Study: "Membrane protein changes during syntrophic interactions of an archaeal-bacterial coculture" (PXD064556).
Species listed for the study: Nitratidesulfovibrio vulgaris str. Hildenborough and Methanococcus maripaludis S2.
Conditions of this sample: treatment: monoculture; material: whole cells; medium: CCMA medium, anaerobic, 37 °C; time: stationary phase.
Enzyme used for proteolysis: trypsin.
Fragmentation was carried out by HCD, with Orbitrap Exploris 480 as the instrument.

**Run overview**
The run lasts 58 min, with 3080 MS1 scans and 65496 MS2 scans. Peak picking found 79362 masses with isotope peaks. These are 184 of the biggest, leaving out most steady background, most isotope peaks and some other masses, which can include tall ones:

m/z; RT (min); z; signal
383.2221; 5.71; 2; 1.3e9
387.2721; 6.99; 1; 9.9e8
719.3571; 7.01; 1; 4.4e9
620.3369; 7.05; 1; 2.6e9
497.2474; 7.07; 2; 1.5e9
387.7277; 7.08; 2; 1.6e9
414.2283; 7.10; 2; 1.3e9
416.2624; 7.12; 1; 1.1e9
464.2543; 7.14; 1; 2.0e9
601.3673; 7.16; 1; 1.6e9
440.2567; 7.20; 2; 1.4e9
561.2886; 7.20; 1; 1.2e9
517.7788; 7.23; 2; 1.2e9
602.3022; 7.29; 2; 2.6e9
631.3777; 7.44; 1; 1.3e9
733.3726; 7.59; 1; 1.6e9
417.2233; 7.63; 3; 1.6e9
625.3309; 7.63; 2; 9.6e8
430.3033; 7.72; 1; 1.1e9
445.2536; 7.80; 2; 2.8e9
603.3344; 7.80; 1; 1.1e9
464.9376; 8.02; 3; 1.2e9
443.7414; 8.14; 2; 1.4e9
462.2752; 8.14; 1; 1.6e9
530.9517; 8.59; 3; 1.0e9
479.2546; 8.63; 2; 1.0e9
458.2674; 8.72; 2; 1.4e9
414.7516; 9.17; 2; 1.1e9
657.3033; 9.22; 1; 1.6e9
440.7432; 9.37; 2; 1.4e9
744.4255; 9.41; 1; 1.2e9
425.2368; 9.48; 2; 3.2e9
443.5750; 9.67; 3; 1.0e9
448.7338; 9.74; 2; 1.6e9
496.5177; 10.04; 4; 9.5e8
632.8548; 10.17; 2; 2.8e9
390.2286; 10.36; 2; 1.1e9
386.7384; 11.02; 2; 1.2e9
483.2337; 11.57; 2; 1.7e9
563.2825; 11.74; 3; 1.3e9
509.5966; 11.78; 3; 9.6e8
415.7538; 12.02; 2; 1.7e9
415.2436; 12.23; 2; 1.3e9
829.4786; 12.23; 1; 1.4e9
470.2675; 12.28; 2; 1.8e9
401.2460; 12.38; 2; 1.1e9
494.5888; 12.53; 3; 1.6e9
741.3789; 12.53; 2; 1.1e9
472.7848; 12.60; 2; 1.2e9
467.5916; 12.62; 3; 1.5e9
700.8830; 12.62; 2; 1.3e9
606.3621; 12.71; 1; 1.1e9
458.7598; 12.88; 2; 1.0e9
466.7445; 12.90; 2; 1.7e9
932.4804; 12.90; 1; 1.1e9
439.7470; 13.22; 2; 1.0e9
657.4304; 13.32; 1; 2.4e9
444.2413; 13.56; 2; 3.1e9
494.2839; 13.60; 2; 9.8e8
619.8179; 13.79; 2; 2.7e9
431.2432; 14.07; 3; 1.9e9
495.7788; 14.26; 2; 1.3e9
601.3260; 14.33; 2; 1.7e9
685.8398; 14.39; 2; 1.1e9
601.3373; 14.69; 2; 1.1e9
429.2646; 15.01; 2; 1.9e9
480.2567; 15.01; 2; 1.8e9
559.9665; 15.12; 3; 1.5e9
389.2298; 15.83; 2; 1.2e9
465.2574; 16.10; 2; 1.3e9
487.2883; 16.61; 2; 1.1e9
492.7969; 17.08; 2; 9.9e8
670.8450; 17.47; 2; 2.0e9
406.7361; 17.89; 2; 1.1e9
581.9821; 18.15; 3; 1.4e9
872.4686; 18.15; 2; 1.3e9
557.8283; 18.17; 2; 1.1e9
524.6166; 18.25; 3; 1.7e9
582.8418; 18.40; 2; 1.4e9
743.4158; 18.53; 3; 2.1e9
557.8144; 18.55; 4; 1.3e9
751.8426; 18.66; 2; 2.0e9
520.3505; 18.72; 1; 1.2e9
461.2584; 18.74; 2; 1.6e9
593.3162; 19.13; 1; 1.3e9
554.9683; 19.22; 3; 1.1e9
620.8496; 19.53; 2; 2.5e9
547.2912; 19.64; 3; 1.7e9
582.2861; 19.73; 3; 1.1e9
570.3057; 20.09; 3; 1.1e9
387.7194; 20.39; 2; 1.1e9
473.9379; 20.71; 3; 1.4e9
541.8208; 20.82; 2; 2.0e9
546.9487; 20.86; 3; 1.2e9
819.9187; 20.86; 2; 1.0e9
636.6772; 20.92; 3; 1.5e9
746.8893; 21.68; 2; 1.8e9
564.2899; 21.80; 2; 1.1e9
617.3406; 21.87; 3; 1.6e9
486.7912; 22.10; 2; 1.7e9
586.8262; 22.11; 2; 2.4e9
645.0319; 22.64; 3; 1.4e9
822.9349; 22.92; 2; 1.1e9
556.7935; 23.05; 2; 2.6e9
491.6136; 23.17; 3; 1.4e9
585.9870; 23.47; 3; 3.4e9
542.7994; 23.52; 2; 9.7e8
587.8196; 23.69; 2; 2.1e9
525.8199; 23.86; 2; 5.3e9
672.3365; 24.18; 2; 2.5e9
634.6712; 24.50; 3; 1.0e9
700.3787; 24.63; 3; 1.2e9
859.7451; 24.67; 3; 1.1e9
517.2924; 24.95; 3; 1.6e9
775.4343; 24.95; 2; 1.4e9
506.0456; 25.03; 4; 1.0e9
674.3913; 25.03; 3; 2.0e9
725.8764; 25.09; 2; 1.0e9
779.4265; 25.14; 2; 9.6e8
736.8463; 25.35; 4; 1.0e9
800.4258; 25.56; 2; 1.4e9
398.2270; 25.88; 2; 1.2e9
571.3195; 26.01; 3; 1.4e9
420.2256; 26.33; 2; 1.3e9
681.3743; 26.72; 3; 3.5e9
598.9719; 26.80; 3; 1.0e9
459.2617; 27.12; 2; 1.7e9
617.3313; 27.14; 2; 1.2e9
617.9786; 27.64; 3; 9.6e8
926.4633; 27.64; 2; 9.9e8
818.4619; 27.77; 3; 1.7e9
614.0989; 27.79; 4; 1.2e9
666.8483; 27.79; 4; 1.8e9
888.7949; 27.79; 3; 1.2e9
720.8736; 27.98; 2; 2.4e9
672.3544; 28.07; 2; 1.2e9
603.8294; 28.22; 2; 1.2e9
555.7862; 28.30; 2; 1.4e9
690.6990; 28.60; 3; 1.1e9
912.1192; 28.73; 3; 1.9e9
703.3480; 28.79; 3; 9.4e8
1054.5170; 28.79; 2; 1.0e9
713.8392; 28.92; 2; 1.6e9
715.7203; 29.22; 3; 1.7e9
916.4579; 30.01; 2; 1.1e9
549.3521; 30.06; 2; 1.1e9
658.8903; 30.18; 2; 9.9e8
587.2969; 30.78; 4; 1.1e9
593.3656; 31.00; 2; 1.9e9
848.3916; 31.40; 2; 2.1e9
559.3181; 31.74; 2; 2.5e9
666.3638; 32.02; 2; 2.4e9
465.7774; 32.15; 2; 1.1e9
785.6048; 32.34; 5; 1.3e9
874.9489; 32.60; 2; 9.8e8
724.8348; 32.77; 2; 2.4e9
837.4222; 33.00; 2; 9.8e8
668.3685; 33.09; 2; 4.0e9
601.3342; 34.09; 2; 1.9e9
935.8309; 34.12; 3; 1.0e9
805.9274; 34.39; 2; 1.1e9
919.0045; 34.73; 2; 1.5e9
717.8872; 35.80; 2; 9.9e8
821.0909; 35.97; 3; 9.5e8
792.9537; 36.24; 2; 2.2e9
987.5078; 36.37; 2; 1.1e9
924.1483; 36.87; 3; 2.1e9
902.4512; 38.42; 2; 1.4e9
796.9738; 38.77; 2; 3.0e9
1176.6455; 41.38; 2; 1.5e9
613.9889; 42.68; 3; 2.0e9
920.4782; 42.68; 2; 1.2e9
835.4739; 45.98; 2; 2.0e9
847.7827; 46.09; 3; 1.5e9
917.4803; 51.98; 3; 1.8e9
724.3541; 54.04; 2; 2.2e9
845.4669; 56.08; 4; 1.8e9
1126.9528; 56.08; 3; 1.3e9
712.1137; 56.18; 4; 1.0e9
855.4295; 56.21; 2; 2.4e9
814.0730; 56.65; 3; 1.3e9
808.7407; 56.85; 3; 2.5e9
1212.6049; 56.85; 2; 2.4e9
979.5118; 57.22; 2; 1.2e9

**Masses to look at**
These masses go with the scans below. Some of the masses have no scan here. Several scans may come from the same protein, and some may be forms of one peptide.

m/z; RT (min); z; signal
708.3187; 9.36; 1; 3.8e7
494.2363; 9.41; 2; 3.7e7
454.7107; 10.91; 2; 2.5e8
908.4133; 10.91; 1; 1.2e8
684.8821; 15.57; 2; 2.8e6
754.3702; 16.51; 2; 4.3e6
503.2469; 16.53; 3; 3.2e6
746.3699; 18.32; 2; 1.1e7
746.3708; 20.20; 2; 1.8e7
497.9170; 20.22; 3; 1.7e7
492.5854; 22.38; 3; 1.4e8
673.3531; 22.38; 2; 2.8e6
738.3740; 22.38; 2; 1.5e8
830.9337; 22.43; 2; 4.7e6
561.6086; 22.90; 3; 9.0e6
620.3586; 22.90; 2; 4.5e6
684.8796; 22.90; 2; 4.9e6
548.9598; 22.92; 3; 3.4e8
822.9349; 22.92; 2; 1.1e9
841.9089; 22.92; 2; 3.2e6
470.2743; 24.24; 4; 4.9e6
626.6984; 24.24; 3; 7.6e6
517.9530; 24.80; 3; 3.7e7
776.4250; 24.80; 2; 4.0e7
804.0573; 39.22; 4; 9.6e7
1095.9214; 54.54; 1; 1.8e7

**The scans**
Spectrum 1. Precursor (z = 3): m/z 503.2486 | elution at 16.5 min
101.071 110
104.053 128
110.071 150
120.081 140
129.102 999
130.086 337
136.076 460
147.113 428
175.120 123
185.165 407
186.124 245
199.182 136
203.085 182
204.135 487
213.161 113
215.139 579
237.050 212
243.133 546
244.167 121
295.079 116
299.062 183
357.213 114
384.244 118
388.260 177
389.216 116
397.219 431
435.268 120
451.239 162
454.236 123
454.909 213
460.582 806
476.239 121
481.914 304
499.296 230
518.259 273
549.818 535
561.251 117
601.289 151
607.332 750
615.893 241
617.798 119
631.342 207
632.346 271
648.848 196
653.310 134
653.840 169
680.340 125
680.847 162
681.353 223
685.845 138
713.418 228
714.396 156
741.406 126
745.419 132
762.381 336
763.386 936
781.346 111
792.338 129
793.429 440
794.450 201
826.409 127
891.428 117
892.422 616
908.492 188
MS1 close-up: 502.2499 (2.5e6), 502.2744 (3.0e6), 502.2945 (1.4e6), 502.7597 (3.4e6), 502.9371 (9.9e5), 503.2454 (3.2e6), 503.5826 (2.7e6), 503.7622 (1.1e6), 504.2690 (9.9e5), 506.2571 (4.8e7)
Proposed peptides:
#1 M[Oxidation]M[Oxidation]DTQRPLDALGK, 0.99
Source protein: Putative snRNP Sm-like protein (MMP1148, Q6LY45)
Fragment assignments: y1 at 147.113, y2 at 204.135, y4 at 388.260, y7 at 713.418, y7(2+) at 357.213, y8(2+) at 435.268, y9(2+) at 499.296, y10(2+) at 549.818, y11(2+) at 607.332, y12(2+) at 680.847, y12(3+) at 454.236, b2 at 295.079, y1-18 at 129.102, y1-17 at 130.086, y2-18 at 186.124, y12-64(2+) at 648.848, precursor-64(3+) at 481.914, immonium Q at 101.071, immonium M at 104.053, y12(2+) iso1 at 681.353

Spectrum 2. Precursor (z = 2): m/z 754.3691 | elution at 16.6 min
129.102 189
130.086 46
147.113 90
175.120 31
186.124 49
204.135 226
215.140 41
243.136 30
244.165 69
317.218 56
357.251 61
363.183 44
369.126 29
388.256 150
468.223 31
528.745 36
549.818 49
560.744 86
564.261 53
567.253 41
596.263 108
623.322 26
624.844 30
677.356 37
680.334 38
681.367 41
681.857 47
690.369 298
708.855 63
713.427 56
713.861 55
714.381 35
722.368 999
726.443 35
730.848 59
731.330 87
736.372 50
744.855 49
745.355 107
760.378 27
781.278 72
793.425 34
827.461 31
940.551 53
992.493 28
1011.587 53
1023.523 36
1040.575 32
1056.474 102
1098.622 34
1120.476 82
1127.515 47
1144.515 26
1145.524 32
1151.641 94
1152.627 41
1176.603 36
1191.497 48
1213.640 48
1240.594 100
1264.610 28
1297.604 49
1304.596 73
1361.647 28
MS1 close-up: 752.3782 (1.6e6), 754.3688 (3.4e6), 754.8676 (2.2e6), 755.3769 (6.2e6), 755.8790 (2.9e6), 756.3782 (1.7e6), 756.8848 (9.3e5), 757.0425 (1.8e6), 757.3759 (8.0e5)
The same neutral mass as scan 1, in a different charge state and at about the same time. The peaks in common include scan 1's y1, y2, y4, y7 and y10(2+).
Proposed peptides:
#1 M[Oxidation]M[Oxidation]DTQRPLDALGK, 0.99
Source protein: Putative snRNP Sm-like protein (MMP1148, Q6LY45)
Fragment assignments: y1 at 147.113, y2 at 204.135, y3 at 317.218, y4 at 388.256, y7 at 713.427, y10 at 1098.622, y10(2+) at 549.818, y11 at 1213.640, b9 at 1120.476, b9(2+) at 560.744, b10(2+) at 596.263, b11 at 1304.596, y1-18 at 129.102, y1-17 at 130.086, y2-18 at 186.124, b9-64 at 1056.474, b10-64 at 1127.515, b11-64 at 1240.594, precursor-64(2+) at 722.368, precursor-18(2+) at 745.355

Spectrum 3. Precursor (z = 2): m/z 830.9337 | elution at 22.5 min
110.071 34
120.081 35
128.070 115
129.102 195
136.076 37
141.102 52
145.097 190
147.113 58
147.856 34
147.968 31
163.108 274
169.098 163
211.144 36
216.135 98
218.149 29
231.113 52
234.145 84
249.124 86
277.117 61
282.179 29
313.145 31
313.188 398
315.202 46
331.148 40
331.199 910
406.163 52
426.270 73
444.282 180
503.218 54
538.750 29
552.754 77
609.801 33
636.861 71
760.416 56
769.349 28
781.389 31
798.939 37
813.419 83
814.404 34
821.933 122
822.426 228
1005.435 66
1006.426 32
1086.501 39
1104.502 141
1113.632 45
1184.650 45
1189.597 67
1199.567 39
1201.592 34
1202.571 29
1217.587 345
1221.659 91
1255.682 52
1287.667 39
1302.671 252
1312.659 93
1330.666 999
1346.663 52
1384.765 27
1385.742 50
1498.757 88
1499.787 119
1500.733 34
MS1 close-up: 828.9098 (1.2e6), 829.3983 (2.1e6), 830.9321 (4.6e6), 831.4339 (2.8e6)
Proposed peptides:
#1 EFEAAGERDVILP[Oxidation]AK, 0.35
Source protein: Methyl-coenzyme M reductase subunit alpha (mcrA, Q6LWZ5), if the peptide is right
Fragment assignments: y1 at 147.113, y2 at 218.149, y3 at 331.199, y4 at 444.282, y10 at 1113.632, y11 at 1184.650, y12 at 1255.682, y13 at 1384.765, b2 at 277.117, b3 at 406.163, b9 at 1005.435, b9(2+) at 503.218, b10 at 1104.502, b10(2+) at 552.754, b11 at 1217.587, b12 at 1330.666, y1-18 at 129.102, y3-18 at 313.188, y4-18 at 426.270, b10-18 at 1086.501, b11-18 at 1199.567, b12-18 at 1312.659, a2 at 249.124, a12 at 1302.671, precursor-18(2+) at 821.933, precursor-17(2+) at 822.426, immonium F at 120.081

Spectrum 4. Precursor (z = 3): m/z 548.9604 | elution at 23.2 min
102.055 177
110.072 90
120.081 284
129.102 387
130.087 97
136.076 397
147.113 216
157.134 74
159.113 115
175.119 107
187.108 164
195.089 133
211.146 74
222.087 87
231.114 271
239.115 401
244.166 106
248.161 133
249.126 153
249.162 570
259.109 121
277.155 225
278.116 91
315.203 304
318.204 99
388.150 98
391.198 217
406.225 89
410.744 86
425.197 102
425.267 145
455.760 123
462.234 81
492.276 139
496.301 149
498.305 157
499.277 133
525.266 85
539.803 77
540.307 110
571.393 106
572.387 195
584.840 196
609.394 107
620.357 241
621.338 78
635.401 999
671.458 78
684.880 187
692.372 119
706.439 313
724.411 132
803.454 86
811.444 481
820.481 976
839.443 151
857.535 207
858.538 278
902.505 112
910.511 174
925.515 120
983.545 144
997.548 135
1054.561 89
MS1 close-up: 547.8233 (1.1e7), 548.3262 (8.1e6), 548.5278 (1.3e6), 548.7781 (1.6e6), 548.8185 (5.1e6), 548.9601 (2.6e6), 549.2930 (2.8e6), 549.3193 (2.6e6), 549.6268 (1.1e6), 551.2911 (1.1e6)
Proposed peptides:
#1 EFEAAGERDVILPAK, 0.90
Source protein: Methyl-coenzyme M reductase subunit alpha (mcrA, Q6LWZ5)
Fragment assignments: y1 at 147.113, y3 at 315.203, y11(2+) at 584.840, y12(2+) at 620.357, y13(2+) at 684.880, y1-18 at 129.102, y1-17 at 130.087, b2-18 at 259.109, b3-18 at 388.150, a1 at 102.055, a2 at 249.126, immonium F at 120.081

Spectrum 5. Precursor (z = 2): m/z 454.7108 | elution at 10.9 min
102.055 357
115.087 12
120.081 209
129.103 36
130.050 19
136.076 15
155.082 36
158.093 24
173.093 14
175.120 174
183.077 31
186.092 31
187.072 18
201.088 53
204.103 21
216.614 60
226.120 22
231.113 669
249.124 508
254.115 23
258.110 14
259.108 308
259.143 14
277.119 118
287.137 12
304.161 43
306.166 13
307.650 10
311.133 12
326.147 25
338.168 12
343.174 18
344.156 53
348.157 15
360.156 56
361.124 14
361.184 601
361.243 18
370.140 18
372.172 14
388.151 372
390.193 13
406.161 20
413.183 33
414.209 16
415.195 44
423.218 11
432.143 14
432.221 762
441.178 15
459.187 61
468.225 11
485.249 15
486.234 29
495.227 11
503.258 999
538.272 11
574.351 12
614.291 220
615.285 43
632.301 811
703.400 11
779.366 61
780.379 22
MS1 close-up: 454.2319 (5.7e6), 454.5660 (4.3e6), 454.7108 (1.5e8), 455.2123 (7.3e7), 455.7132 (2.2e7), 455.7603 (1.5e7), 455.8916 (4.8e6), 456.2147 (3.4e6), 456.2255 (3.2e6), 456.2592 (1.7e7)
Proposed peptides:
#1 EFEAAGER, 0.99
Source protein: Methyl-coenzyme M reductase subunit alpha (mcrA, Q6LWZ5)
Fragment assignments: y1 at 175.120, y2 at 304.161, y3 at 361.184, y4 at 432.221, y4(2+) at 216.614, y5 at 503.258, y6 at 632.301, y7 at 779.366, b2 at 277.119, b3 at 406.161, y1-17 at 158.093, y2-17 at 287.137, y3-18 at 343.174, y3-17 at 344.156, y4-18 at 414.209, y4-17 at 415.195, y5-18 at 485.249, y5-17 at 486.234, y6-18 at 614.291, y6-18(2+) at 307.650, b2-18 at 259.108, b3-18 at 388.151, b4-18 at 459.187, a1 at 102.055, a2 at 249.124, int(EA-28) at 173.093, int(EA-18) at 183.077, int(GE) at 187.072, int(EA) at 201.088, int(AGE) at 258.110, int(FEA) at 348.157, immonium F at 120.081

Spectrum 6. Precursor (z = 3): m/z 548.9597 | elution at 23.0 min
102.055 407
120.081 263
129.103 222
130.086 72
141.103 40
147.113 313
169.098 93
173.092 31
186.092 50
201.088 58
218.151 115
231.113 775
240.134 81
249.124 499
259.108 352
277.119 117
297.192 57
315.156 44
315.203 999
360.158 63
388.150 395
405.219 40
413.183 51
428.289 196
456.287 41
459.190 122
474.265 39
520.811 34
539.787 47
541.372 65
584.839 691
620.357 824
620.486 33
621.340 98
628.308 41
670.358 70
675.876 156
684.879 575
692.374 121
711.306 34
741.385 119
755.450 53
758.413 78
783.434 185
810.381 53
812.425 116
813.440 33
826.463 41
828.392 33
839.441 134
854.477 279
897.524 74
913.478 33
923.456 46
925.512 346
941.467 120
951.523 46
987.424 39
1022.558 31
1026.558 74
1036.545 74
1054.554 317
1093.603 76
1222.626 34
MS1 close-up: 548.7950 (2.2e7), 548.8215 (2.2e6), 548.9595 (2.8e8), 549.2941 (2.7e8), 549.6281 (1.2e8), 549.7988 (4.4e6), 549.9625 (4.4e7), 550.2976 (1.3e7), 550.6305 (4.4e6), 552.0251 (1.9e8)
Same precursor as scan 4 and at about the same time. Shared peaks include scan 4's y1, y3, y11(2+), y12(2+) and y13(2+).
Proposed peptides:
#1 EFEAAGERDVILPAK, 0.99
Source protein: Methyl-coenzyme M reductase subunit alpha (mcrA, Q6LWZ5)
Fragment assignments: y1 at 147.113, y2 at 218.151, y3 at 315.203, y4 at 428.289, y5 at 541.372, y8(2+) at 456.287, y9(2+) at 520.811, y11(2+) at 584.839, y12(2+) at 620.357, y13(2+) at 684.879, y14(2+) at 758.413, b2 at 277.119, y1-18 at 129.103, y1-17 at 130.086, y3-18 at 297.192, y13-18(2+) at 675.876, b2-18 at 259.108, b3-18 at 388.150, b4-18 at 459.190, b9-18 at 987.424, a1 at 102.055, a2 at 249.124, int(PA-28) at 141.103, int(PA) at 169.098, int(EA-28) at 173.092, int(EA) at 201.088, immonium F at 120.081
Likely also present: EKFAFAERV/2 at m/z 548.79, with y4 at 474.265, y5 at 621.340, y6 at 692.374, y7 at 839.441

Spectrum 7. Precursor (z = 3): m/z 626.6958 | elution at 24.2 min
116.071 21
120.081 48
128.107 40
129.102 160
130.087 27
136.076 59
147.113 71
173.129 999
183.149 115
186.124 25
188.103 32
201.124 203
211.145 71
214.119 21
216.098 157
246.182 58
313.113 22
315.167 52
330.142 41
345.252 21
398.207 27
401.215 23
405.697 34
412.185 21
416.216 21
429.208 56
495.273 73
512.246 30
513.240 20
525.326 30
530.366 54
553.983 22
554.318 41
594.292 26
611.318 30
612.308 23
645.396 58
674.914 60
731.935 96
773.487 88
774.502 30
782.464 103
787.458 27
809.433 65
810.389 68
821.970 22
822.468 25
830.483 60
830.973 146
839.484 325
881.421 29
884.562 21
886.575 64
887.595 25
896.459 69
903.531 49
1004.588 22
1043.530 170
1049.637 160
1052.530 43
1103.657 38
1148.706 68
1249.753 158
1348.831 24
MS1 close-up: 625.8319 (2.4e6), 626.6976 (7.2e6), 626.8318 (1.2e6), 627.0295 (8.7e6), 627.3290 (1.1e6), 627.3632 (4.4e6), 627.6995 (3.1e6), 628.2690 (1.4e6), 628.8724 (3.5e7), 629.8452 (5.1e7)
Proposed peptides:
#1 SINTNVTVYLKDGKVVK, 0.99
Source protein: Putative snRNP Sm-like protein (MMP1148, Q6LY45)
Fragment assignments: y1 at 147.113, y2 at 246.182, y3 at 345.252, y3(2+) at 173.129, y5 at 530.366, y6 at 645.396, y7 at 773.487, y8 at 886.575, y9 at 1049.637, y9(2+) at 525.326, y10 at 1148.706, y11 at 1249.753, y12 at 1348.831, y12(2+) at 674.914, y13(2+) at 731.935, y14(2+) at 782.464, y15(2+) at 839.484, b2 at 201.124, b3 at 315.167, b4 at 416.216, y1-18 at 129.102, y1-17 at 130.087, y15-18(2+) at 830.483, y15-17(2+) at 830.973, b4-18 at 398.207, b5-18 at 512.246, b6-18 at 611.318, b6-17 at 612.308, int(GK) at 186.124, int(NT-28) at 188.103, int(NV) at 214.119, int(NT) at 216.098, int(NTN) at 330.142, int(NTNV) at 429.208, immonium Y at 136.076

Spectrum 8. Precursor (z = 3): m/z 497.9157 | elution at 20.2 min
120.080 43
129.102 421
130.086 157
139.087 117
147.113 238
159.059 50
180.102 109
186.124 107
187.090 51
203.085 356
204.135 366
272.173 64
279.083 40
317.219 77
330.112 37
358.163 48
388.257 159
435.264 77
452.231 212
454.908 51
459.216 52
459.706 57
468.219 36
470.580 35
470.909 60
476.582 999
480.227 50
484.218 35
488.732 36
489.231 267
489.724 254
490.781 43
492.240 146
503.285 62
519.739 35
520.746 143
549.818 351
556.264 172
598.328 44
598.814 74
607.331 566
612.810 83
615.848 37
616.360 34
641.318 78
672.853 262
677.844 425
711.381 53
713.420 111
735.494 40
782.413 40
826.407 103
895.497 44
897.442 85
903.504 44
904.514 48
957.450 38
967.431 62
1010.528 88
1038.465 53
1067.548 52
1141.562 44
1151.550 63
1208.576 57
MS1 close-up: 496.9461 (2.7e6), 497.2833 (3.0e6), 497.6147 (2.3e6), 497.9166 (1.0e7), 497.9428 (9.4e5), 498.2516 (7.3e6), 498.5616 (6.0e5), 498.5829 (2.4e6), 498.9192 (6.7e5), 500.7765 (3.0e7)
Relative to scan 2, the neutral mass is about 16.00 Da lighter. The peaks in common include that scan's y1, y2, y3, y4, y7 and y10(2+).
Proposed peptides:
#1 M[Oxidation]MDTQRPLDALGK, 0.95
Source protein: Putative snRNP Sm-like protein (MMP1148, Q6LY45)
Fragment assignments: y1 at 147.113, y2 at 204.135, y3 at 317.219, y4 at 388.257, y5 at 503.285, y7 at 713.420, y8(2+) at 435.264, y10(2+) at 549.818, y11(2+) at 607.331, y12(2+) at 672.853, b2 at 279.083, y1-18 at 129.102, y1-17 at 130.086, y2-18 at 186.124, y9-17(2+) at 490.781, y11-18(2+) at 598.328, y11-17(2+) at 598.814, b3-64 at 330.112, precursor-64(3+) at 476.582, precursor-17(3+) at 492.240

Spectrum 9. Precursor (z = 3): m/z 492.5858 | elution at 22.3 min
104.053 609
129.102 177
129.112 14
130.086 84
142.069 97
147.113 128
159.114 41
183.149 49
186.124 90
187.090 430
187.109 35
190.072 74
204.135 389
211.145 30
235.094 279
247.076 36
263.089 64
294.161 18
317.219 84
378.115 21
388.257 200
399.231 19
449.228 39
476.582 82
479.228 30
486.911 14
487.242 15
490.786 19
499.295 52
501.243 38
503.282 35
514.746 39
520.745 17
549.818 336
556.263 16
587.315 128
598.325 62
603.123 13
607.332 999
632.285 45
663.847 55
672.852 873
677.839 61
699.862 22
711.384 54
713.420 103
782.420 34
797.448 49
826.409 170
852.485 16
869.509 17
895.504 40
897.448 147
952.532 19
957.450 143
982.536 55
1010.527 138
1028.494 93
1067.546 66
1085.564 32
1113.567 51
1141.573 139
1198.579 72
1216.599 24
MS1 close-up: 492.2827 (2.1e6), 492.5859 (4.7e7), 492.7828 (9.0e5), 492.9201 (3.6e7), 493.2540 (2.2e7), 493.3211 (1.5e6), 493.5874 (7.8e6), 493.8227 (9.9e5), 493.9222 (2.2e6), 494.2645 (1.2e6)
Relative to scan 8, the neutral mass is about 15.99 Da lighter. Recurring here: scan 8's y2, y3, y4, y5, y7, y10(2+), y11(2+) and y12(2+). Moved by the same mass: scan 8's b2 to 263.089.
Proposed peptides:
#1 MMDTQRPLDALGK, 0.99
Source protein: Putative snRNP Sm-like protein (MMP1148, Q6LY45)
Fragment assignments: y1 at 147.113, y2 at 204.135, y3 at 317.219, y3(2+) at 159.114, y4 at 388.257, y5 at 503.282, y7 at 713.420, y9(2+) at 499.295, y10(2+) at 549.818, y11(2+) at 607.332, y12(2+) at 672.852, b2 at 263.089, b3 at 378.115, y1-18 at 129.102, y1-17 at 130.086, y2-18 at 186.124, y2-17 at 187.109, y9-17(2+) at 490.786, y11-18(2+) at 598.325, y12-18(2+) at 663.847, a2 at 235.094, precursor-17(3+) at 486.911, int(PL-28) at 183.149, int(PL) at 211.145, int(MD) at 247.076, int(DTQR) at 501.243, immonium M at 104.053, immonium R at 129.112, precursor-17(3+) iso1 at 487.242

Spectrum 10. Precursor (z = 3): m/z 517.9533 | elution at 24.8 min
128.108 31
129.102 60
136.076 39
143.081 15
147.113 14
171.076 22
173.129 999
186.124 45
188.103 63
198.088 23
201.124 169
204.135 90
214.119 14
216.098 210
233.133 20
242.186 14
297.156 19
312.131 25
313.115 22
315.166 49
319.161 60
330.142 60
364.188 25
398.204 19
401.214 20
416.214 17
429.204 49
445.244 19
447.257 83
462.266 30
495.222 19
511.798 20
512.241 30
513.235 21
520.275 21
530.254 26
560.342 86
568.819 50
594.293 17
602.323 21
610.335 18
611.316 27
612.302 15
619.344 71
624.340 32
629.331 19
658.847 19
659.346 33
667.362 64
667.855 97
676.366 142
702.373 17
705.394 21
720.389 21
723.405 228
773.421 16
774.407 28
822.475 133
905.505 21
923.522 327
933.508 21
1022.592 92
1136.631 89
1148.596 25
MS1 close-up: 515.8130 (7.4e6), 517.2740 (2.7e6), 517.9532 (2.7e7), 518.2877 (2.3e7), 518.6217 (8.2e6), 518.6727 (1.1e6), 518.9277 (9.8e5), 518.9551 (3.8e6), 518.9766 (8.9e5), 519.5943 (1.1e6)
Compared with scan 7, this peptide measures about 326.23 Da lighter. The peaks in common include scan 7's b2, b3, b4 and y1. Moved by the same mass: that scan's y5 to 204.135 (y2 here), y6 to 319.161 (y3 here), y7 to 447.257 (y4 here), y8 to 560.342 (y5 here), y9 to 723.405 (y6 here).
Proposed peptides:
#1 SINTNVTVYLKDGK, 0.99
Source protein: Putative snRNP Sm-like protein (MMP1148, Q6LY45)
Fragment assignments: y1 at 147.113, y2 at 204.135, y3 at 319.161, y4 at 447.257, y5 at 560.342, y6 at 723.405, y7 at 822.475, y8 at 923.522, y8(2+) at 462.266, y9 at 1022.592, y9(2+) at 511.798, y10 at 1136.631, y10(2+) at 568.819, y11(2+) at 619.344, y12(2+) at 676.366, b2 at 201.124, b3 at 315.166, b4 at 416.214, b5 at 530.254, b6 at 629.331, y1-18 at 129.102, y2-18 at 186.124, y6-18 at 705.394, y8-18 at 905.505, y11-18(2+) at 610.335, y12-18(2+) at 667.362, y12-17(2+) at 667.855, b3-18 at 297.156, b4-18 at 398.204, b5-17 at 513.235, b6-18 at 611.316, b6-17 at 612.302, a2 at 173.129, int(NT-28) at 188.103, int(NT-18) at 198.088, int(NV) at 214.119, int(NT) at 216.098, int(LK) at 242.186, int(NTN-18) at 312.131, int(NTN) at 330.142, int(TVY) at 364.188, int(YLKD) at 520.275, immonium Y at 136.076

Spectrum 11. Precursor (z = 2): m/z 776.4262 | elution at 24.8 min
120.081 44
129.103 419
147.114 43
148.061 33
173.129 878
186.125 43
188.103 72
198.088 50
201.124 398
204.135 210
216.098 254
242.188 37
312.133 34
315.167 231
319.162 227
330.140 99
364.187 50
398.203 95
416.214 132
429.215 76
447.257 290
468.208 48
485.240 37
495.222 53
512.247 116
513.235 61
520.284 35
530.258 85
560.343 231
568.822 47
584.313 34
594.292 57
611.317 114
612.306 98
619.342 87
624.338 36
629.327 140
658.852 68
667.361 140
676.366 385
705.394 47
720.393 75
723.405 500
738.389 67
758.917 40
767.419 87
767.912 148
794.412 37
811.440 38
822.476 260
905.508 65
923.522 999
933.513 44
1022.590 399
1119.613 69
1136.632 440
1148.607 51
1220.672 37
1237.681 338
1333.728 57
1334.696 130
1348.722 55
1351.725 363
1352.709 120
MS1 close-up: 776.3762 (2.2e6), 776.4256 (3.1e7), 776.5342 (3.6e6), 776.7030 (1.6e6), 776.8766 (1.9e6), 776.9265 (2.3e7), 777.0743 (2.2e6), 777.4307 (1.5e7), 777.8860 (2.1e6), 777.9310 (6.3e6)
The same neutral mass as scan 10, at another charge and at about the same time. Recurring here: scan 10's y6, y7, y8, y9, y10, y10(2+), y11(2+) and y12(2+).
Proposed peptides:
#1 SINTNVTVYLKDGK, 0.99
Source protein: Putative snRNP Sm-like protein (MMP1148, Q6LY45)
Fragment assignments: y1 at 147.114, y2 at 204.135, y3 at 319.162, y4 at 447.257, y5 at 560.343, y6 at 723.405, y7 at 822.476, y8 at 923.522, y9 at 1022.590, y10 at 1136.632, y10(2+) at 568.822, y11 at 1237.681, y11(2+) at 619.342, y12 at 1351.725, y12(2+) at 676.366, b2 at 201.124, b3 at 315.167, b4 at 416.214, b5 at 530.258, b6 at 629.327, b12 at 1348.722, y1-18 at 129.103, y2-18 at 186.125, y6-18 at 705.394, y8-18 at 905.508, y10-17 at 1119.613, y12-17 at 1334.696, y12-18(2+) at 667.361, b4-18 at 398.203, b5-18 at 512.247, b5-17 at 513.235, b6-18 at 611.317, b6-17 at 612.306, b8-18 at 811.440, a2 at 173.129, precursor-18(2+) at 767.419, precursor-17(2+) at 767.912, int(NT-28) at 188.103, int(NT-18) at 198.088, int(NT) at 216.098, int(LK) at 242.188, int(NTN-18) at 312.133, int(NTN) at 330.140, int(TVY) at 364.187

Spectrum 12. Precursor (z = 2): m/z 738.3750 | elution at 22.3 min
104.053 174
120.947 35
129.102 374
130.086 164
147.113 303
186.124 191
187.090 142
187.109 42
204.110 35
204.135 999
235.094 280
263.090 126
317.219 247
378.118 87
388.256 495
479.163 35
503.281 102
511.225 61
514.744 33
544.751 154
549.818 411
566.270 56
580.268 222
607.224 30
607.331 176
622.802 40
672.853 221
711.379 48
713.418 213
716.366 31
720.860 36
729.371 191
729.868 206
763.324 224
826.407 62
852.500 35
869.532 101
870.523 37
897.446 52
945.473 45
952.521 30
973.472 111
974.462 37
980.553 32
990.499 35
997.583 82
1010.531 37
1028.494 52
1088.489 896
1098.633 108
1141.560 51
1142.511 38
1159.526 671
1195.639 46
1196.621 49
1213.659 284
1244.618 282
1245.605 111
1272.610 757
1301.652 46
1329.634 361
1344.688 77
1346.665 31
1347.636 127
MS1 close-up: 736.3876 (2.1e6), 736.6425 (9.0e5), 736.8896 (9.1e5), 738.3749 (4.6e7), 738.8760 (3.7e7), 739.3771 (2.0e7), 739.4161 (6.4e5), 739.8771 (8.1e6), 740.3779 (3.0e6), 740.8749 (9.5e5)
Same neutral mass as scan 9, in a different charge state and at about the same time. Shared peaks include that scan's y2, y3, y4, y5, y7, y10(2+), y11(2+) and y12(2+).
Proposed peptides:
#1 MMDTQRPLDALGK, 0.99
Source protein: Putative snRNP Sm-like protein (MMP1148, Q6LY45)
Fragment assignments: y1 at 147.113, y2 at 204.135, y3 at 317.219, y4 at 388.256, y5 at 503.281, y7 at 713.418, y8 at 869.532, y9 at 997.583, y10 at 1098.633, y10(2+) at 549.818, y11 at 1213.659, y11(2+) at 607.331, y12 at 1344.688, y12(2+) at 672.853, b2 at 263.090, b3 at 378.118, b4 at 479.163, b5 at 607.224, b6 at 763.324, b8 at 973.472, b9 at 1088.489, b9(2+) at 544.751, b10 at 1159.526, b10(2+) at 580.268, b11 at 1272.610, b12 at 1329.634, y1-18 at 129.102, y1-17 at 130.086, y2-18 at 186.124, y2-17 at 187.109, y8-17 at 852.500, y9-17 at 980.553, y11-18 at 1195.639, y11-17 at 1196.621, b10-17 at 1142.511, a2 at 235.094, a8 at 945.473, a11 at 1244.618, precursor-18(2+) at 729.371, precursor-17(2+) at 729.868, immonium M at 104.053

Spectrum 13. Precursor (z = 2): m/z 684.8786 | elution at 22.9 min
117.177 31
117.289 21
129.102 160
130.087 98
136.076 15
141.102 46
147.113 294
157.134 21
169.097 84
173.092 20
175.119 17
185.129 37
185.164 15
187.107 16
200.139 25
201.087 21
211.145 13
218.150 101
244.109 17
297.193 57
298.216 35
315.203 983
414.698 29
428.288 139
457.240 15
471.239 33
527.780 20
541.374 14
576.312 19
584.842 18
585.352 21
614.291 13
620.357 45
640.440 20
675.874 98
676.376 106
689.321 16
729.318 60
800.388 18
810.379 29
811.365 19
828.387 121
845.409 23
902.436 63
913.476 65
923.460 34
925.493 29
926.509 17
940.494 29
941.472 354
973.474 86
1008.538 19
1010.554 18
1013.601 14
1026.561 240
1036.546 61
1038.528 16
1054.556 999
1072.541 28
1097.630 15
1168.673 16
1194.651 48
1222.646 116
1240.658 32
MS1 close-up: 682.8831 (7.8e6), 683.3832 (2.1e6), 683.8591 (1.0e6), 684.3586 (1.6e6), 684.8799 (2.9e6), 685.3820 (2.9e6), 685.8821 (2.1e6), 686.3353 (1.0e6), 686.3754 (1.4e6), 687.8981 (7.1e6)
Compared with scan 6, the neutral mass is about 276.11 Da lighter. The two peak together, so the shorter may have broken off the longer in the ion source. Shared peaks include that scan's y1, y2, y3, y4, y5, y11(2+) and y12(2+).
Proposed peptides:
#1 EAAGERDVILPAK, 0.99
Source protein: Methyl-coenzyme M reductase subunit alpha (mcrA, Q6LWZ5)
Fragment assignments: y1 at 147.113, y2 at 218.150, y3 at 315.203, y4 at 428.288, y5 at 541.374, y6 at 640.440, y10 at 1097.630, y11 at 1168.673, y11(2+) at 584.842, y12(2+) at 620.357, b2 at 201.087, b6 at 614.291, b7 at 729.318, b8 at 828.387, b8(2+) at 414.698, b9 at 941.472, b9(2+) at 471.239, b10 at 1054.556, b10(2+) at 527.780, b11(2+) at 576.312, b12 at 1222.646, y1-18 at 129.102, y1-17 at 130.087, y2-18 at 200.139, y3-18 at 297.193, b8-18 at 810.379, b8-17 at 811.365, b9-18 at 923.460, b10-18 at 1036.546, a2 at 173.092, a8 at 800.388, a9 at 913.476, a10 at 1026.561, a12 at 1194.651, precursor-18(2+) at 675.874, int(PA-28) at 141.102, int(PA) at 169.097, int(LP) at 211.145, precursor-18(2+) iso1 at 676.376

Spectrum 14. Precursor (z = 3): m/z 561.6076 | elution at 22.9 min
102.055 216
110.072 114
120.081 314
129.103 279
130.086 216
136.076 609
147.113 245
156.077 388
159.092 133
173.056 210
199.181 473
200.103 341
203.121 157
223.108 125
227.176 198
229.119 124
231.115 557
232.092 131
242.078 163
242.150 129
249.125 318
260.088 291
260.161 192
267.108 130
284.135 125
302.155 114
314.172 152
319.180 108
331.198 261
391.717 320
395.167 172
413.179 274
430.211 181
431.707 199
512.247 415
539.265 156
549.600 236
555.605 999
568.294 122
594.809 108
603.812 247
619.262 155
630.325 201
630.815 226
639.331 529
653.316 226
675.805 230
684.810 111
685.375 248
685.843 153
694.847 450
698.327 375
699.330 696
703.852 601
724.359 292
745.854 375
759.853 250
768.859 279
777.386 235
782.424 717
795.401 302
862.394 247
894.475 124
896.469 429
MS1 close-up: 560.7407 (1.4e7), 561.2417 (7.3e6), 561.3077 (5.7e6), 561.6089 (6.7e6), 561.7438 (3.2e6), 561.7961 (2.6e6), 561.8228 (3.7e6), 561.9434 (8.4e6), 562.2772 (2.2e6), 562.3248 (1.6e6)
Relative to scan 4, the neutral mass is about 37.94 Da heavier. The peaks in common include that scan's y1. Moved by the same mass, divided by the ion's charge: that scan's y11(2+) to 603.812, y12(2+) to 639.331, y13(2+) to 703.852.
Proposed peptides:
#1 EFEAAGERDVILPAK with a calcium ion in place of two protons (+37.947 Da) (unlocalised), 0.90
Source protein: Methyl-coenzyme M reductase subunit alpha (mcrA, Q6LWZ5)
Fragment assignments: y1 at 147.113, y10(2+) at 568.294, y11(2+) at 603.812, y12(2+) at 639.331, y13(2+) at 703.852, y14(2+) at 777.386, b12(2+) at 684.810, b14(2+) at 768.859, y1-18 at 129.103, y1-17 at 130.086, y11-18(2+) at 594.809, y12-18(2+) at 630.325, y12-17(2+) at 630.815, y13-18(2+) at 694.847, b11-18(2+) at 619.262, b12-18(2+) at 675.805, b14-18(2+) at 759.853, a1 at 102.055, a2 at 249.125, precursor-18(3+) at 555.605, int(AAG) at 200.103, immonium F at 120.081

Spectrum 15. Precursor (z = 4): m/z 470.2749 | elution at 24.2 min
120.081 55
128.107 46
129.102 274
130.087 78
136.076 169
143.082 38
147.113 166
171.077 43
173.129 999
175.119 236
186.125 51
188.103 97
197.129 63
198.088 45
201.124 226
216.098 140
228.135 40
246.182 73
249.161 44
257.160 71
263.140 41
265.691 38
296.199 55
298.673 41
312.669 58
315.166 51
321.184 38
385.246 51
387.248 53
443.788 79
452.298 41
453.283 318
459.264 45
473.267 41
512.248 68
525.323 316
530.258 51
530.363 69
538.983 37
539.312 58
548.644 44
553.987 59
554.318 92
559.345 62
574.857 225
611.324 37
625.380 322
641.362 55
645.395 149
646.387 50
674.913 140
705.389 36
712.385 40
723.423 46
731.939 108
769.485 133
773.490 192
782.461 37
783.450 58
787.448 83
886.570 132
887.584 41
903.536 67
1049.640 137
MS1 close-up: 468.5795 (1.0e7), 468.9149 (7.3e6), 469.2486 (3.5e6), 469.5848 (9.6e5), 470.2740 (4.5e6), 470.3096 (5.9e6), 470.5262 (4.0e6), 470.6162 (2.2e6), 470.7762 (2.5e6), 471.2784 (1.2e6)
The same neutral mass as scan 7, at another charge and at about the same time. Recurring here: that scan's y6, y7, y8, y9, y9(2+), y12(2+), y13(2+) and y14(2+).
Proposed peptides:
#1 SINTNVTVYLKDGKVVK, 0.99
Source protein: Putative snRNP Sm-like protein (MMP1148, Q6LY45)
Fragment assignments: y1 at 147.113, y2 at 246.182, y3(2+) at 173.129, y5 at 530.363, y5(2+) at 265.691, y6 at 645.395, y7 at 773.490, y7(2+) at 387.248, y8 at 886.570, y8(2+) at 443.788, y8(3+) at 296.199, y9 at 1049.640, y9(2+) at 525.323, y10(2+) at 574.857, y11(2+) at 625.380, y12(2+) at 674.913, y13(2+) at 731.939, y14(2+) at 782.461, b2 at 201.124, b3 at 315.166, b5 at 530.258, y1-18 at 129.102, y1-17 at 130.087, y13-17(2+) at 723.423, b5-18 at 512.248, b6-18 at 611.324, int(GK) at 186.125, int(NT-28) at 188.103, int(NT-18) at 198.088, int(NT) at 216.098, int(IN) at 228.135, int(VY) at 263.140, immonium Y at 136.076

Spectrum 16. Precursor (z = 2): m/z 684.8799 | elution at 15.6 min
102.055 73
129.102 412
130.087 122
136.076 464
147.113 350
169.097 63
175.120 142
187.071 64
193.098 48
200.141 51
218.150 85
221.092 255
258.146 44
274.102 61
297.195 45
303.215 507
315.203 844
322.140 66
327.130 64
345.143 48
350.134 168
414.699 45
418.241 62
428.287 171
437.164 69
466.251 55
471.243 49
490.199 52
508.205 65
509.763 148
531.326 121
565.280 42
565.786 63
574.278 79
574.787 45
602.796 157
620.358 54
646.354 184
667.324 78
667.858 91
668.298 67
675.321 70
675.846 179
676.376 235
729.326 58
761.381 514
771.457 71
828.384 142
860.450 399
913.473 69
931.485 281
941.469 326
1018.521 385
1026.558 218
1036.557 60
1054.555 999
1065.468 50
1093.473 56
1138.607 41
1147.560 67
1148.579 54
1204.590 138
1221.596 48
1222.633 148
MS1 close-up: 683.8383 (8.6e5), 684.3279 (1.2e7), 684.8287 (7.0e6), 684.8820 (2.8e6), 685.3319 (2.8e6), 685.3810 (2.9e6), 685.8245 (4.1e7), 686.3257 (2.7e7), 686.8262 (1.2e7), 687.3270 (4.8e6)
Same precursor as scan 13, but 7 min earlier. Recurring here: scan 13's b9(2+), b10, b12, y1, y2, y3, y4 and y12(2+).
Proposed peptides:
#1 EAAGERDVILPAK, 0.98
Source protein: Methyl-coenzyme M reductase subunit alpha (mcrA, Q6LWZ5)
Fragment assignments: y1 at 147.113, y2 at 218.150, y3 at 315.203, y4 at 428.287, y12(2+) at 620.358, b8 at 828.384, b8(2+) at 414.699, b9 at 941.469, b9(2+) at 471.243, b10 at 1054.555, b12 at 1222.633, y1-18 at 129.102, y1-17 at 130.087, y2-18 at 200.141, y3-18 at 297.195, a1 at 102.055, a9 at 913.473, a10 at 1026.558

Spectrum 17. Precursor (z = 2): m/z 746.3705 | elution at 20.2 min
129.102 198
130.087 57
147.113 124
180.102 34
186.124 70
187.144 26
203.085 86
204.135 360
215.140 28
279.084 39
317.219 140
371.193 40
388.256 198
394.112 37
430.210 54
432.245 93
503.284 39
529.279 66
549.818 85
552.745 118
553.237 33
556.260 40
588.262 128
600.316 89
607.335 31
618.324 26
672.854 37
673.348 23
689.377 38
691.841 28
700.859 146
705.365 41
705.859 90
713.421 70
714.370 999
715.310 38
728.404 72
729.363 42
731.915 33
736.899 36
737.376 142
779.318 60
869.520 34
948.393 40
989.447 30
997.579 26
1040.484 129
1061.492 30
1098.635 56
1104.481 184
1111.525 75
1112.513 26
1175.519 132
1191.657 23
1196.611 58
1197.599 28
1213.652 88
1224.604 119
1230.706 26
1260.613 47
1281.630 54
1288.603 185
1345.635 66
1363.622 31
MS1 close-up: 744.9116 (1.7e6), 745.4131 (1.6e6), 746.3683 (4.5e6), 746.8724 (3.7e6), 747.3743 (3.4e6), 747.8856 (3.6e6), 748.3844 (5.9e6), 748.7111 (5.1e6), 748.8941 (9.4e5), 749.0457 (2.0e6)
Same neutral mass as scan 8, at another charge and at about the same time. Recurring here: that scan's y2, y3, y4, y5, y7, y10(2+), y11(2+) and y12(2+).
Proposed peptides:
#1 M[Oxidation]MDTQRPLDALGK, 0.90
#2 MM[Oxidation]DTQRPLDALGK, 0.10
Source protein: Putative snRNP Sm-like protein (MMP1148, Q6LY45)
Fragment assignments (top candidate): y1 at 147.113, y2 at 204.135, y3 at 317.219, y4 at 388.256, y5 at 503.284, y7 at 713.421, y8 at 869.520, y9 at 997.579, y10 at 1098.635, y10(2+) at 549.818, y11 at 1213.652, y11(2+) at 607.335, y12(2+) at 672.854, b2 at 279.084, b3 at 394.112, b6 at 779.318, b8 at 989.447, b9 at 1104.481, b9(2+) at 552.745, b10 at 1175.519, b10(2+) at 588.262, b11 at 1288.603, b12 at 1345.635, y1-18 at 129.102, y1-17 at 130.087, y2-18 at 186.124, b9-64 at 1040.484, b10-64 at 1111.525, b11-64 at 1224.604, b12-64 at 1281.630, a11 at 1260.613, precursor-64(2+) at 714.370

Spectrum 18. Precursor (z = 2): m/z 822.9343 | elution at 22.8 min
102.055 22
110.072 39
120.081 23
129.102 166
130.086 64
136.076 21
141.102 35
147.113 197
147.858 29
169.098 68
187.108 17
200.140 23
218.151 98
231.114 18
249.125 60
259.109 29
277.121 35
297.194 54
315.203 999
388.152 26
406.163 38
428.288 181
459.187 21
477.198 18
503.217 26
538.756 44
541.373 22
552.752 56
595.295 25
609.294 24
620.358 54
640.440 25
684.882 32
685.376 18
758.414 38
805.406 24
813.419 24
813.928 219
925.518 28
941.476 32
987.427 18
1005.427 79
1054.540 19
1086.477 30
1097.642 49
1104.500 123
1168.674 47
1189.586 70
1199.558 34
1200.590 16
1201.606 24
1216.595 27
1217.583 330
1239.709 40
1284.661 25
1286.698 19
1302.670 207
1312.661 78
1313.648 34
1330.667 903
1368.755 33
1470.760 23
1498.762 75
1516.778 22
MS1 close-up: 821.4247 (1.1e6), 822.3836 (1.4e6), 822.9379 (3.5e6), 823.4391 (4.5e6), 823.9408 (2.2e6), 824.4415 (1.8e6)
Same neutral mass as scan 6, in a different charge state and at about the same time. Shared peaks include scan 6's y1, y2, y3, y4, y5, y12(2+), y13(2+) and y14(2+).
Proposed peptides:
#1 EFEAAGERDVILPAK, 0.99
Source protein: Methyl-coenzyme M reductase subunit alpha (mcrA, Q6LWZ5)
Fragment assignments: y1 at 147.113, y2 at 218.151, y3 at 315.203, y4 at 428.288, y5 at 541.373, y6 at 640.440, y10 at 1097.642, y11 at 1168.674, y12 at 1239.709, y12(2+) at 620.358, y13 at 1368.755, y13(2+) at 684.882, y14(2+) at 758.414, b2 at 277.121, b3 at 406.163, b4 at 477.198, b9 at 1005.427, b9(2+) at 503.217, b10 at 1104.500, b10(2+) at 552.752, b11 at 1217.583, b11(2+) at 609.294, b12 at 1330.667, b14 at 1498.762, y1-18 at 129.102, y1-17 at 130.086, y2-18 at 200.140, y3-18 at 297.194, b2-18 at 259.109, b3-18 at 388.152, b4-18 at 459.187, b9-18 at 987.427, b10-18 at 1086.477, b12-18 at 1312.661, b12-17 at 1313.648, a1 at 102.055, a2 at 249.125, a11 at 1189.586, a12 at 1302.670, a14 at 1470.760, precursor-18(2+) at 813.928, int(PA-28) at 141.102, int(PA) at 169.098, immonium F at 120.081

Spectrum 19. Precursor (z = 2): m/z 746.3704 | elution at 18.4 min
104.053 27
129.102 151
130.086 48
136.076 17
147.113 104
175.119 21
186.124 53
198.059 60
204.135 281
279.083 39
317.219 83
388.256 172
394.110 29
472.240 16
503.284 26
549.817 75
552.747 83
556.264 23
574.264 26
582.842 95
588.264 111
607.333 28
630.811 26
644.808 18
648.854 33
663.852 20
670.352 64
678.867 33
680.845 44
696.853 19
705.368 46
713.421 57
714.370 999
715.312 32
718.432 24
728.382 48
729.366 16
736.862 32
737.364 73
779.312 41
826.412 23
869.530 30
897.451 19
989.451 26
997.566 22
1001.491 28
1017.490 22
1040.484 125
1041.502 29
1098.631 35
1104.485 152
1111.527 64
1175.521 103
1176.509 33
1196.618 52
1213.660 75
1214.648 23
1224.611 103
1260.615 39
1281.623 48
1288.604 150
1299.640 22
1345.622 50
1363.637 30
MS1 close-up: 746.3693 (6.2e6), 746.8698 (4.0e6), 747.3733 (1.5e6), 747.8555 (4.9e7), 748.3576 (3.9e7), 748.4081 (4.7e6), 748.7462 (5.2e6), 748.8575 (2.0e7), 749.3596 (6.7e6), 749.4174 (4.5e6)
The same precursor as scan 17, but 2 min earlier. A modification may sit on another residue here, which would move the fragments between the two sites. Recurring here: that scan's y4, y5, y7, y8, y10, y10(2+), y11 and y11(2+).
Proposed peptides:
#1 MM[Oxidation]DTQRPLDALGK, 0.90
#2 M[Oxidation]MDTQRPLDALGK, 0.05
Source protein: Putative snRNP Sm-like protein (MMP1148, Q6LY45)
Fragment assignments (top candidate): y1 at 147.113, y2 at 204.135, y3 at 317.219, y4 at 388.256, y5 at 503.284, y7 at 713.421, y8 at 869.530, y10 at 1098.631, y10(2+) at 549.817, y11 at 1213.660, y11(2+) at 607.333, y12(2+) at 680.845, b2 at 279.083, b3 at 394.110, b6 at 779.312, b8 at 989.451, b9 at 1104.485, b9(2+) at 552.747, b10 at 1175.521, b10(2+) at 588.264, b11 at 1288.604, b11(2+) at 644.808, b12 at 1345.622, y1-18 at 129.102, y1-17 at 130.086, y2-18 at 186.124, y11-17 at 1196.618, y12-64(2+) at 648.854, b9-64 at 1040.484, b10-64 at 1111.527, b11-64 at 1224.611, b12-64 at 1281.623, a11 at 1260.615, precursor-64(2+) at 714.370, precursor-18(2+) at 737.364, immonium M at 104.053

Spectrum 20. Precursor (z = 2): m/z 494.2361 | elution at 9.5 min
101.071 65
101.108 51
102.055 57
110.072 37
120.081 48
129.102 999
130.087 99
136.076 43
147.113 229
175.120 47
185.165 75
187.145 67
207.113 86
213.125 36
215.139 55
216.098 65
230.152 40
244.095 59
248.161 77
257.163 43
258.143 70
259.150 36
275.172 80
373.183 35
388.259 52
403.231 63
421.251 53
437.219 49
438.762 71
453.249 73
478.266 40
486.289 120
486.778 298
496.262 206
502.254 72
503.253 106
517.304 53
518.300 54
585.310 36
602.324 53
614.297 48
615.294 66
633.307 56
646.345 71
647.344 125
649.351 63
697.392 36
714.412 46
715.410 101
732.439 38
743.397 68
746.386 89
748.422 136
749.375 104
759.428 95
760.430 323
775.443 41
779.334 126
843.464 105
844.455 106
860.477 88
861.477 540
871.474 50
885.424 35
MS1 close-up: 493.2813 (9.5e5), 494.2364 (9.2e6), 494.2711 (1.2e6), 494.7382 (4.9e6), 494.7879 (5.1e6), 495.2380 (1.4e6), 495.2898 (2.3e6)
Proposed peptides: unassigned

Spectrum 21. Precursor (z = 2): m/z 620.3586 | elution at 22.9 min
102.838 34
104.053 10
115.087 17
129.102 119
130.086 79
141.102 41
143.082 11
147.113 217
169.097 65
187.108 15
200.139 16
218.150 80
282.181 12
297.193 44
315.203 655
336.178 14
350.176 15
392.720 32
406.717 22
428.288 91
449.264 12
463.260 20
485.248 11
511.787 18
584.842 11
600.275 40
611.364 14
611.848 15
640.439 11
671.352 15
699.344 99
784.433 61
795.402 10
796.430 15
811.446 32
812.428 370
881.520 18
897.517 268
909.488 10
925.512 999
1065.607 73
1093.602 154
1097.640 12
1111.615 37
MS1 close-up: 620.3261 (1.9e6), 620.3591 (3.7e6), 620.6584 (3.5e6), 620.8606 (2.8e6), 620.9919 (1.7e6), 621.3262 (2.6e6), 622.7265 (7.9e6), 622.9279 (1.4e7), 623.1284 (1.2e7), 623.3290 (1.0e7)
Compared with scan 13, the neutral mass is about 129.04 Da lighter. The two peak together, so the shorter may have broken off the longer in the ion source. The peaks in common include that scan's y1, y2, y3, y4, y6, y10 and y11(2+). Shifted by that mass, divided by the ion's charge: that scan's b6 to 485.248 (b5 here), b7 to 600.275 (b6 here), b8 to 699.344 (b7 here), b8(2+) to 350.176 (b7(2+) here), b9 to 812.428 (b8 here).
Proposed peptides:
#1 AAGERDVILPAK, 0.99
Source protein: Methyl-coenzyme M reductase subunit alpha (mcrA, Q6LWZ5)
Fragment assignments: y1 at 147.113, y2 at 218.150, y3 at 315.203, y4 at 428.288, y6 at 640.439, y10 at 1097.640, y11(2+) at 584.842, b2 at 143.082, b5 at 485.248, b6 at 600.275, b7 at 699.344, b7(2+) at 350.176, b8 at 812.428, b8(2+) at 406.717, b9 at 925.512, b9(2+) at 463.260, b10(2+) at 511.787, b11 at 1093.602, y1-18 at 129.102, y1-17 at 130.086, y2-18 at 200.139, y3-18 at 297.193, b8-17 at 795.402, a2 at 115.087, a7 at 671.352, a8 at 784.433, a9 at 897.517, a11 at 1065.607, precursor-17(2+) at 611.848, int(PA-28) at 141.102, int(PA) at 169.097, int(LPA) at 282.181

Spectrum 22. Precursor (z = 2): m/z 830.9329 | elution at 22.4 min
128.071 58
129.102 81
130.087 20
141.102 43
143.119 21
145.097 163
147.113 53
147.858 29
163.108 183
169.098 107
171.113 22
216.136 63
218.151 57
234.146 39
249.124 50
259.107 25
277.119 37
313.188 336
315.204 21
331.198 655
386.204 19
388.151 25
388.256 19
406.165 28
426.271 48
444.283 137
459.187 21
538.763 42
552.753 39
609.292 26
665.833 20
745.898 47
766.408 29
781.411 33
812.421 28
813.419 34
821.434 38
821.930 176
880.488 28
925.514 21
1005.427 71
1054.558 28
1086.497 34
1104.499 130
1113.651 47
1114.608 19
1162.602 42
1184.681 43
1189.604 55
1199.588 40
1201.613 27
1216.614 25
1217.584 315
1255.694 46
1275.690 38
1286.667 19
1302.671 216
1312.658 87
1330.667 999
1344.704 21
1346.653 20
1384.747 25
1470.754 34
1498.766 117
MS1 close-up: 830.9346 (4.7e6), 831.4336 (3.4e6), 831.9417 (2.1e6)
Compared with scan 6, this peptide measures about 15.99 Da heavier. The peaks in common include scan 6's b2, y1 and y2. Moved by the same mass, divided by the ion's charge: scan 6's y3 to 331.198, y4 to 444.283, y14(2+) to 766.408.
Proposed peptides:
#1 EFEAAGERDVILP[Oxidation]AK, 0.70
Source protein: Methyl-coenzyme M reductase subunit alpha (mcrA, Q6LWZ5), if the peptide is right
Fragment assignments: y1 at 147.113, y2 at 218.151, y3 at 331.198, y4 at 444.283, y12 at 1255.694, y13 at 1384.747, y14(2+) at 766.408, b2 at 277.119, b3 at 406.165, b9 at 1005.427, b10 at 1104.499, b10(2+) at 552.753, b11 at 1217.584, b11(2+) at 609.292, b12 at 1330.667, b12(2+) at 665.833, y1-18 at 129.102, y1-17 at 130.087, y3-18 at 313.188, y4-18 at 426.271, b2-18 at 259.107, b3-18 at 388.151, b4-18 at 459.187, b10-18 at 1086.497, b12-18 at 1312.658, a2 at 249.124, a12 at 1302.671, precursor-18(2+) at 821.930

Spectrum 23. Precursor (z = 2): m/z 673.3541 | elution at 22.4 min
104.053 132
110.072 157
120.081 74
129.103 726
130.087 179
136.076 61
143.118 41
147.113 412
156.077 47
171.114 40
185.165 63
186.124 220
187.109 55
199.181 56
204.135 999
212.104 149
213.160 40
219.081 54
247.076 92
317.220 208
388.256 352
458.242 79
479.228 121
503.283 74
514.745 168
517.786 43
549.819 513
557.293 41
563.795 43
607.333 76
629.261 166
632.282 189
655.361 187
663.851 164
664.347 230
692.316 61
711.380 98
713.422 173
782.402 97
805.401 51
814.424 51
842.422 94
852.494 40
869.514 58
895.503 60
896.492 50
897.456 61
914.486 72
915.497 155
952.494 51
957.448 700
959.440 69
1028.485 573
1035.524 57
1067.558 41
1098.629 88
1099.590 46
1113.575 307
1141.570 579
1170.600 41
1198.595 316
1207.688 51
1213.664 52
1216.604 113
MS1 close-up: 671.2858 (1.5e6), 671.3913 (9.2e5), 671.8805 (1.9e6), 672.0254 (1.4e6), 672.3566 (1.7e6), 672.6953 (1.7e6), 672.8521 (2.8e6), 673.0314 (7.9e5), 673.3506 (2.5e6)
Proposed peptides:
#1 MDTQRPLDALGK selected as M+1, 0.99
Source protein: Putative snRNP Sm-like protein (MMP1148, Q6LY45)
Fragment assignments: y1 at 147.113, y2 at 204.135, y3 at 317.220, y4 at 388.256, y5 at 503.283, y7 at 713.422, y8 at 869.514, y10 at 1098.629, y10(2+) at 549.819, y11 at 1213.664, y11(2+) at 607.333, b2 at 247.076, b5 at 632.282, b7 at 842.422, b8 at 957.448, b8(2+) at 479.228, b9 at 1028.485, b9(2+) at 514.745, b10 at 1141.570, b11 at 1198.595, y1-18 at 129.103, y1-17 at 130.087, y2-18 at 186.124, y2-17 at 187.109, y8-17 at 852.494, a2 at 219.081, a7 at 814.424, a10 at 1113.575, a11 at 1170.600, precursor-18(2+) at 663.851, int(LG-28) at 143.118, int(LG) at 171.114, immonium M at 104.053, precursor-18(2+) iso1 at 664.347

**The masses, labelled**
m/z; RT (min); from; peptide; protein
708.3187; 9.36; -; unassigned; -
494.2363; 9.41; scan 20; unassigned; -
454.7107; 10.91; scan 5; EFEAAGER; mcrA
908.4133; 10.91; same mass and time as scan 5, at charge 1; EFEAAGER; mcrA
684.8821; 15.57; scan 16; EAAGERDVILPAK; mcrA
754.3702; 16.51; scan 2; M[Oxidation]M[Oxidation]DTQRPLDALGK; Putative snRNP Sm-like protein (Q6LY45)
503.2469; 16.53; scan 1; M[Oxidation]M[Oxidation]DTQRPLDALGK; Putative snRNP Sm-like protein (Q6LY45)
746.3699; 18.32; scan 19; MM[Oxidation]DTQRPLDALGK (site uncertain); Putative snRNP Sm-like protein (Q6LY45)
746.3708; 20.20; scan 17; M[Oxidation]MDTQRPLDALGK (site uncertain); Putative snRNP Sm-like protein (Q6LY45)
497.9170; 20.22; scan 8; M[Oxidation]MDTQRPLDALGK; Putative snRNP Sm-like protein (Q6LY45)
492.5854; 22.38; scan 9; MMDTQRPLDALGK; Putative snRNP Sm-like protein (Q6LY45)
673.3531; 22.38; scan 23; MDTQRPLDALGK selected as M+1; Putative snRNP Sm-like protein (Q6LY45)
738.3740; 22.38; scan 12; MMDTQRPLDALGK; Putative snRNP Sm-like protein (Q6LY45)
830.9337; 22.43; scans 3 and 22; EFEAAGERDVILP[Oxidation]AK (uncertain); mcrA, if the peptide is right
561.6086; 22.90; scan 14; EFEAAGERDVILPAK with a calcium ion in place of two protons (+37.947 Da) (unlocalised); mcrA
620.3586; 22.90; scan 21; AAGERDVILPAK; mcrA
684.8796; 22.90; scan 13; EAAGERDVILPAK; mcrA
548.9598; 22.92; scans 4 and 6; EFEAAGERDVILPAK; mcrA
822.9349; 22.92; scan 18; EFEAAGERDVILPAK; mcrA
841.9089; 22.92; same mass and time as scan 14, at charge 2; EFEAAGERDVILPAK, carrying a calcium ion in place of two protons (+37.947 Da) at an undetermined site; mcrA
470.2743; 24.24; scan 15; SINTNVTVYLKDGKVVK; Putative snRNP Sm-like protein (Q6LY45)
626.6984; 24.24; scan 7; SINTNVTVYLKDGKVVK; Putative snRNP Sm-like protein (Q6LY45)
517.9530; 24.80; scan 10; SINTNVTVYLKDGK; Putative snRNP Sm-like protein (Q6LY45)
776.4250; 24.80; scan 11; SINTNVTVYLKDGK; Putative snRNP Sm-like protein (Q6LY45)
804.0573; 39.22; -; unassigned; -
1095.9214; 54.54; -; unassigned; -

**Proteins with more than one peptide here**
- Scans 1, 2, 7, 8, 9, 10, 11, 12, 15, 17, 19 and 23: 4 peptides of Putative snRNP Sm-like protein (MMP1148, Q6LY45). These scans cover residues 1-30 of its 72 residues.
- Scans 4, 5, 6, 13, 14, 16, 18 and 21: 4 peptides of Methyl-coenzyme M reductase subunit alpha (mcrA, Q6LWZ5). These scans cover residues 539-553 of its 553 residues. Scans 3 and 22 may belong here too.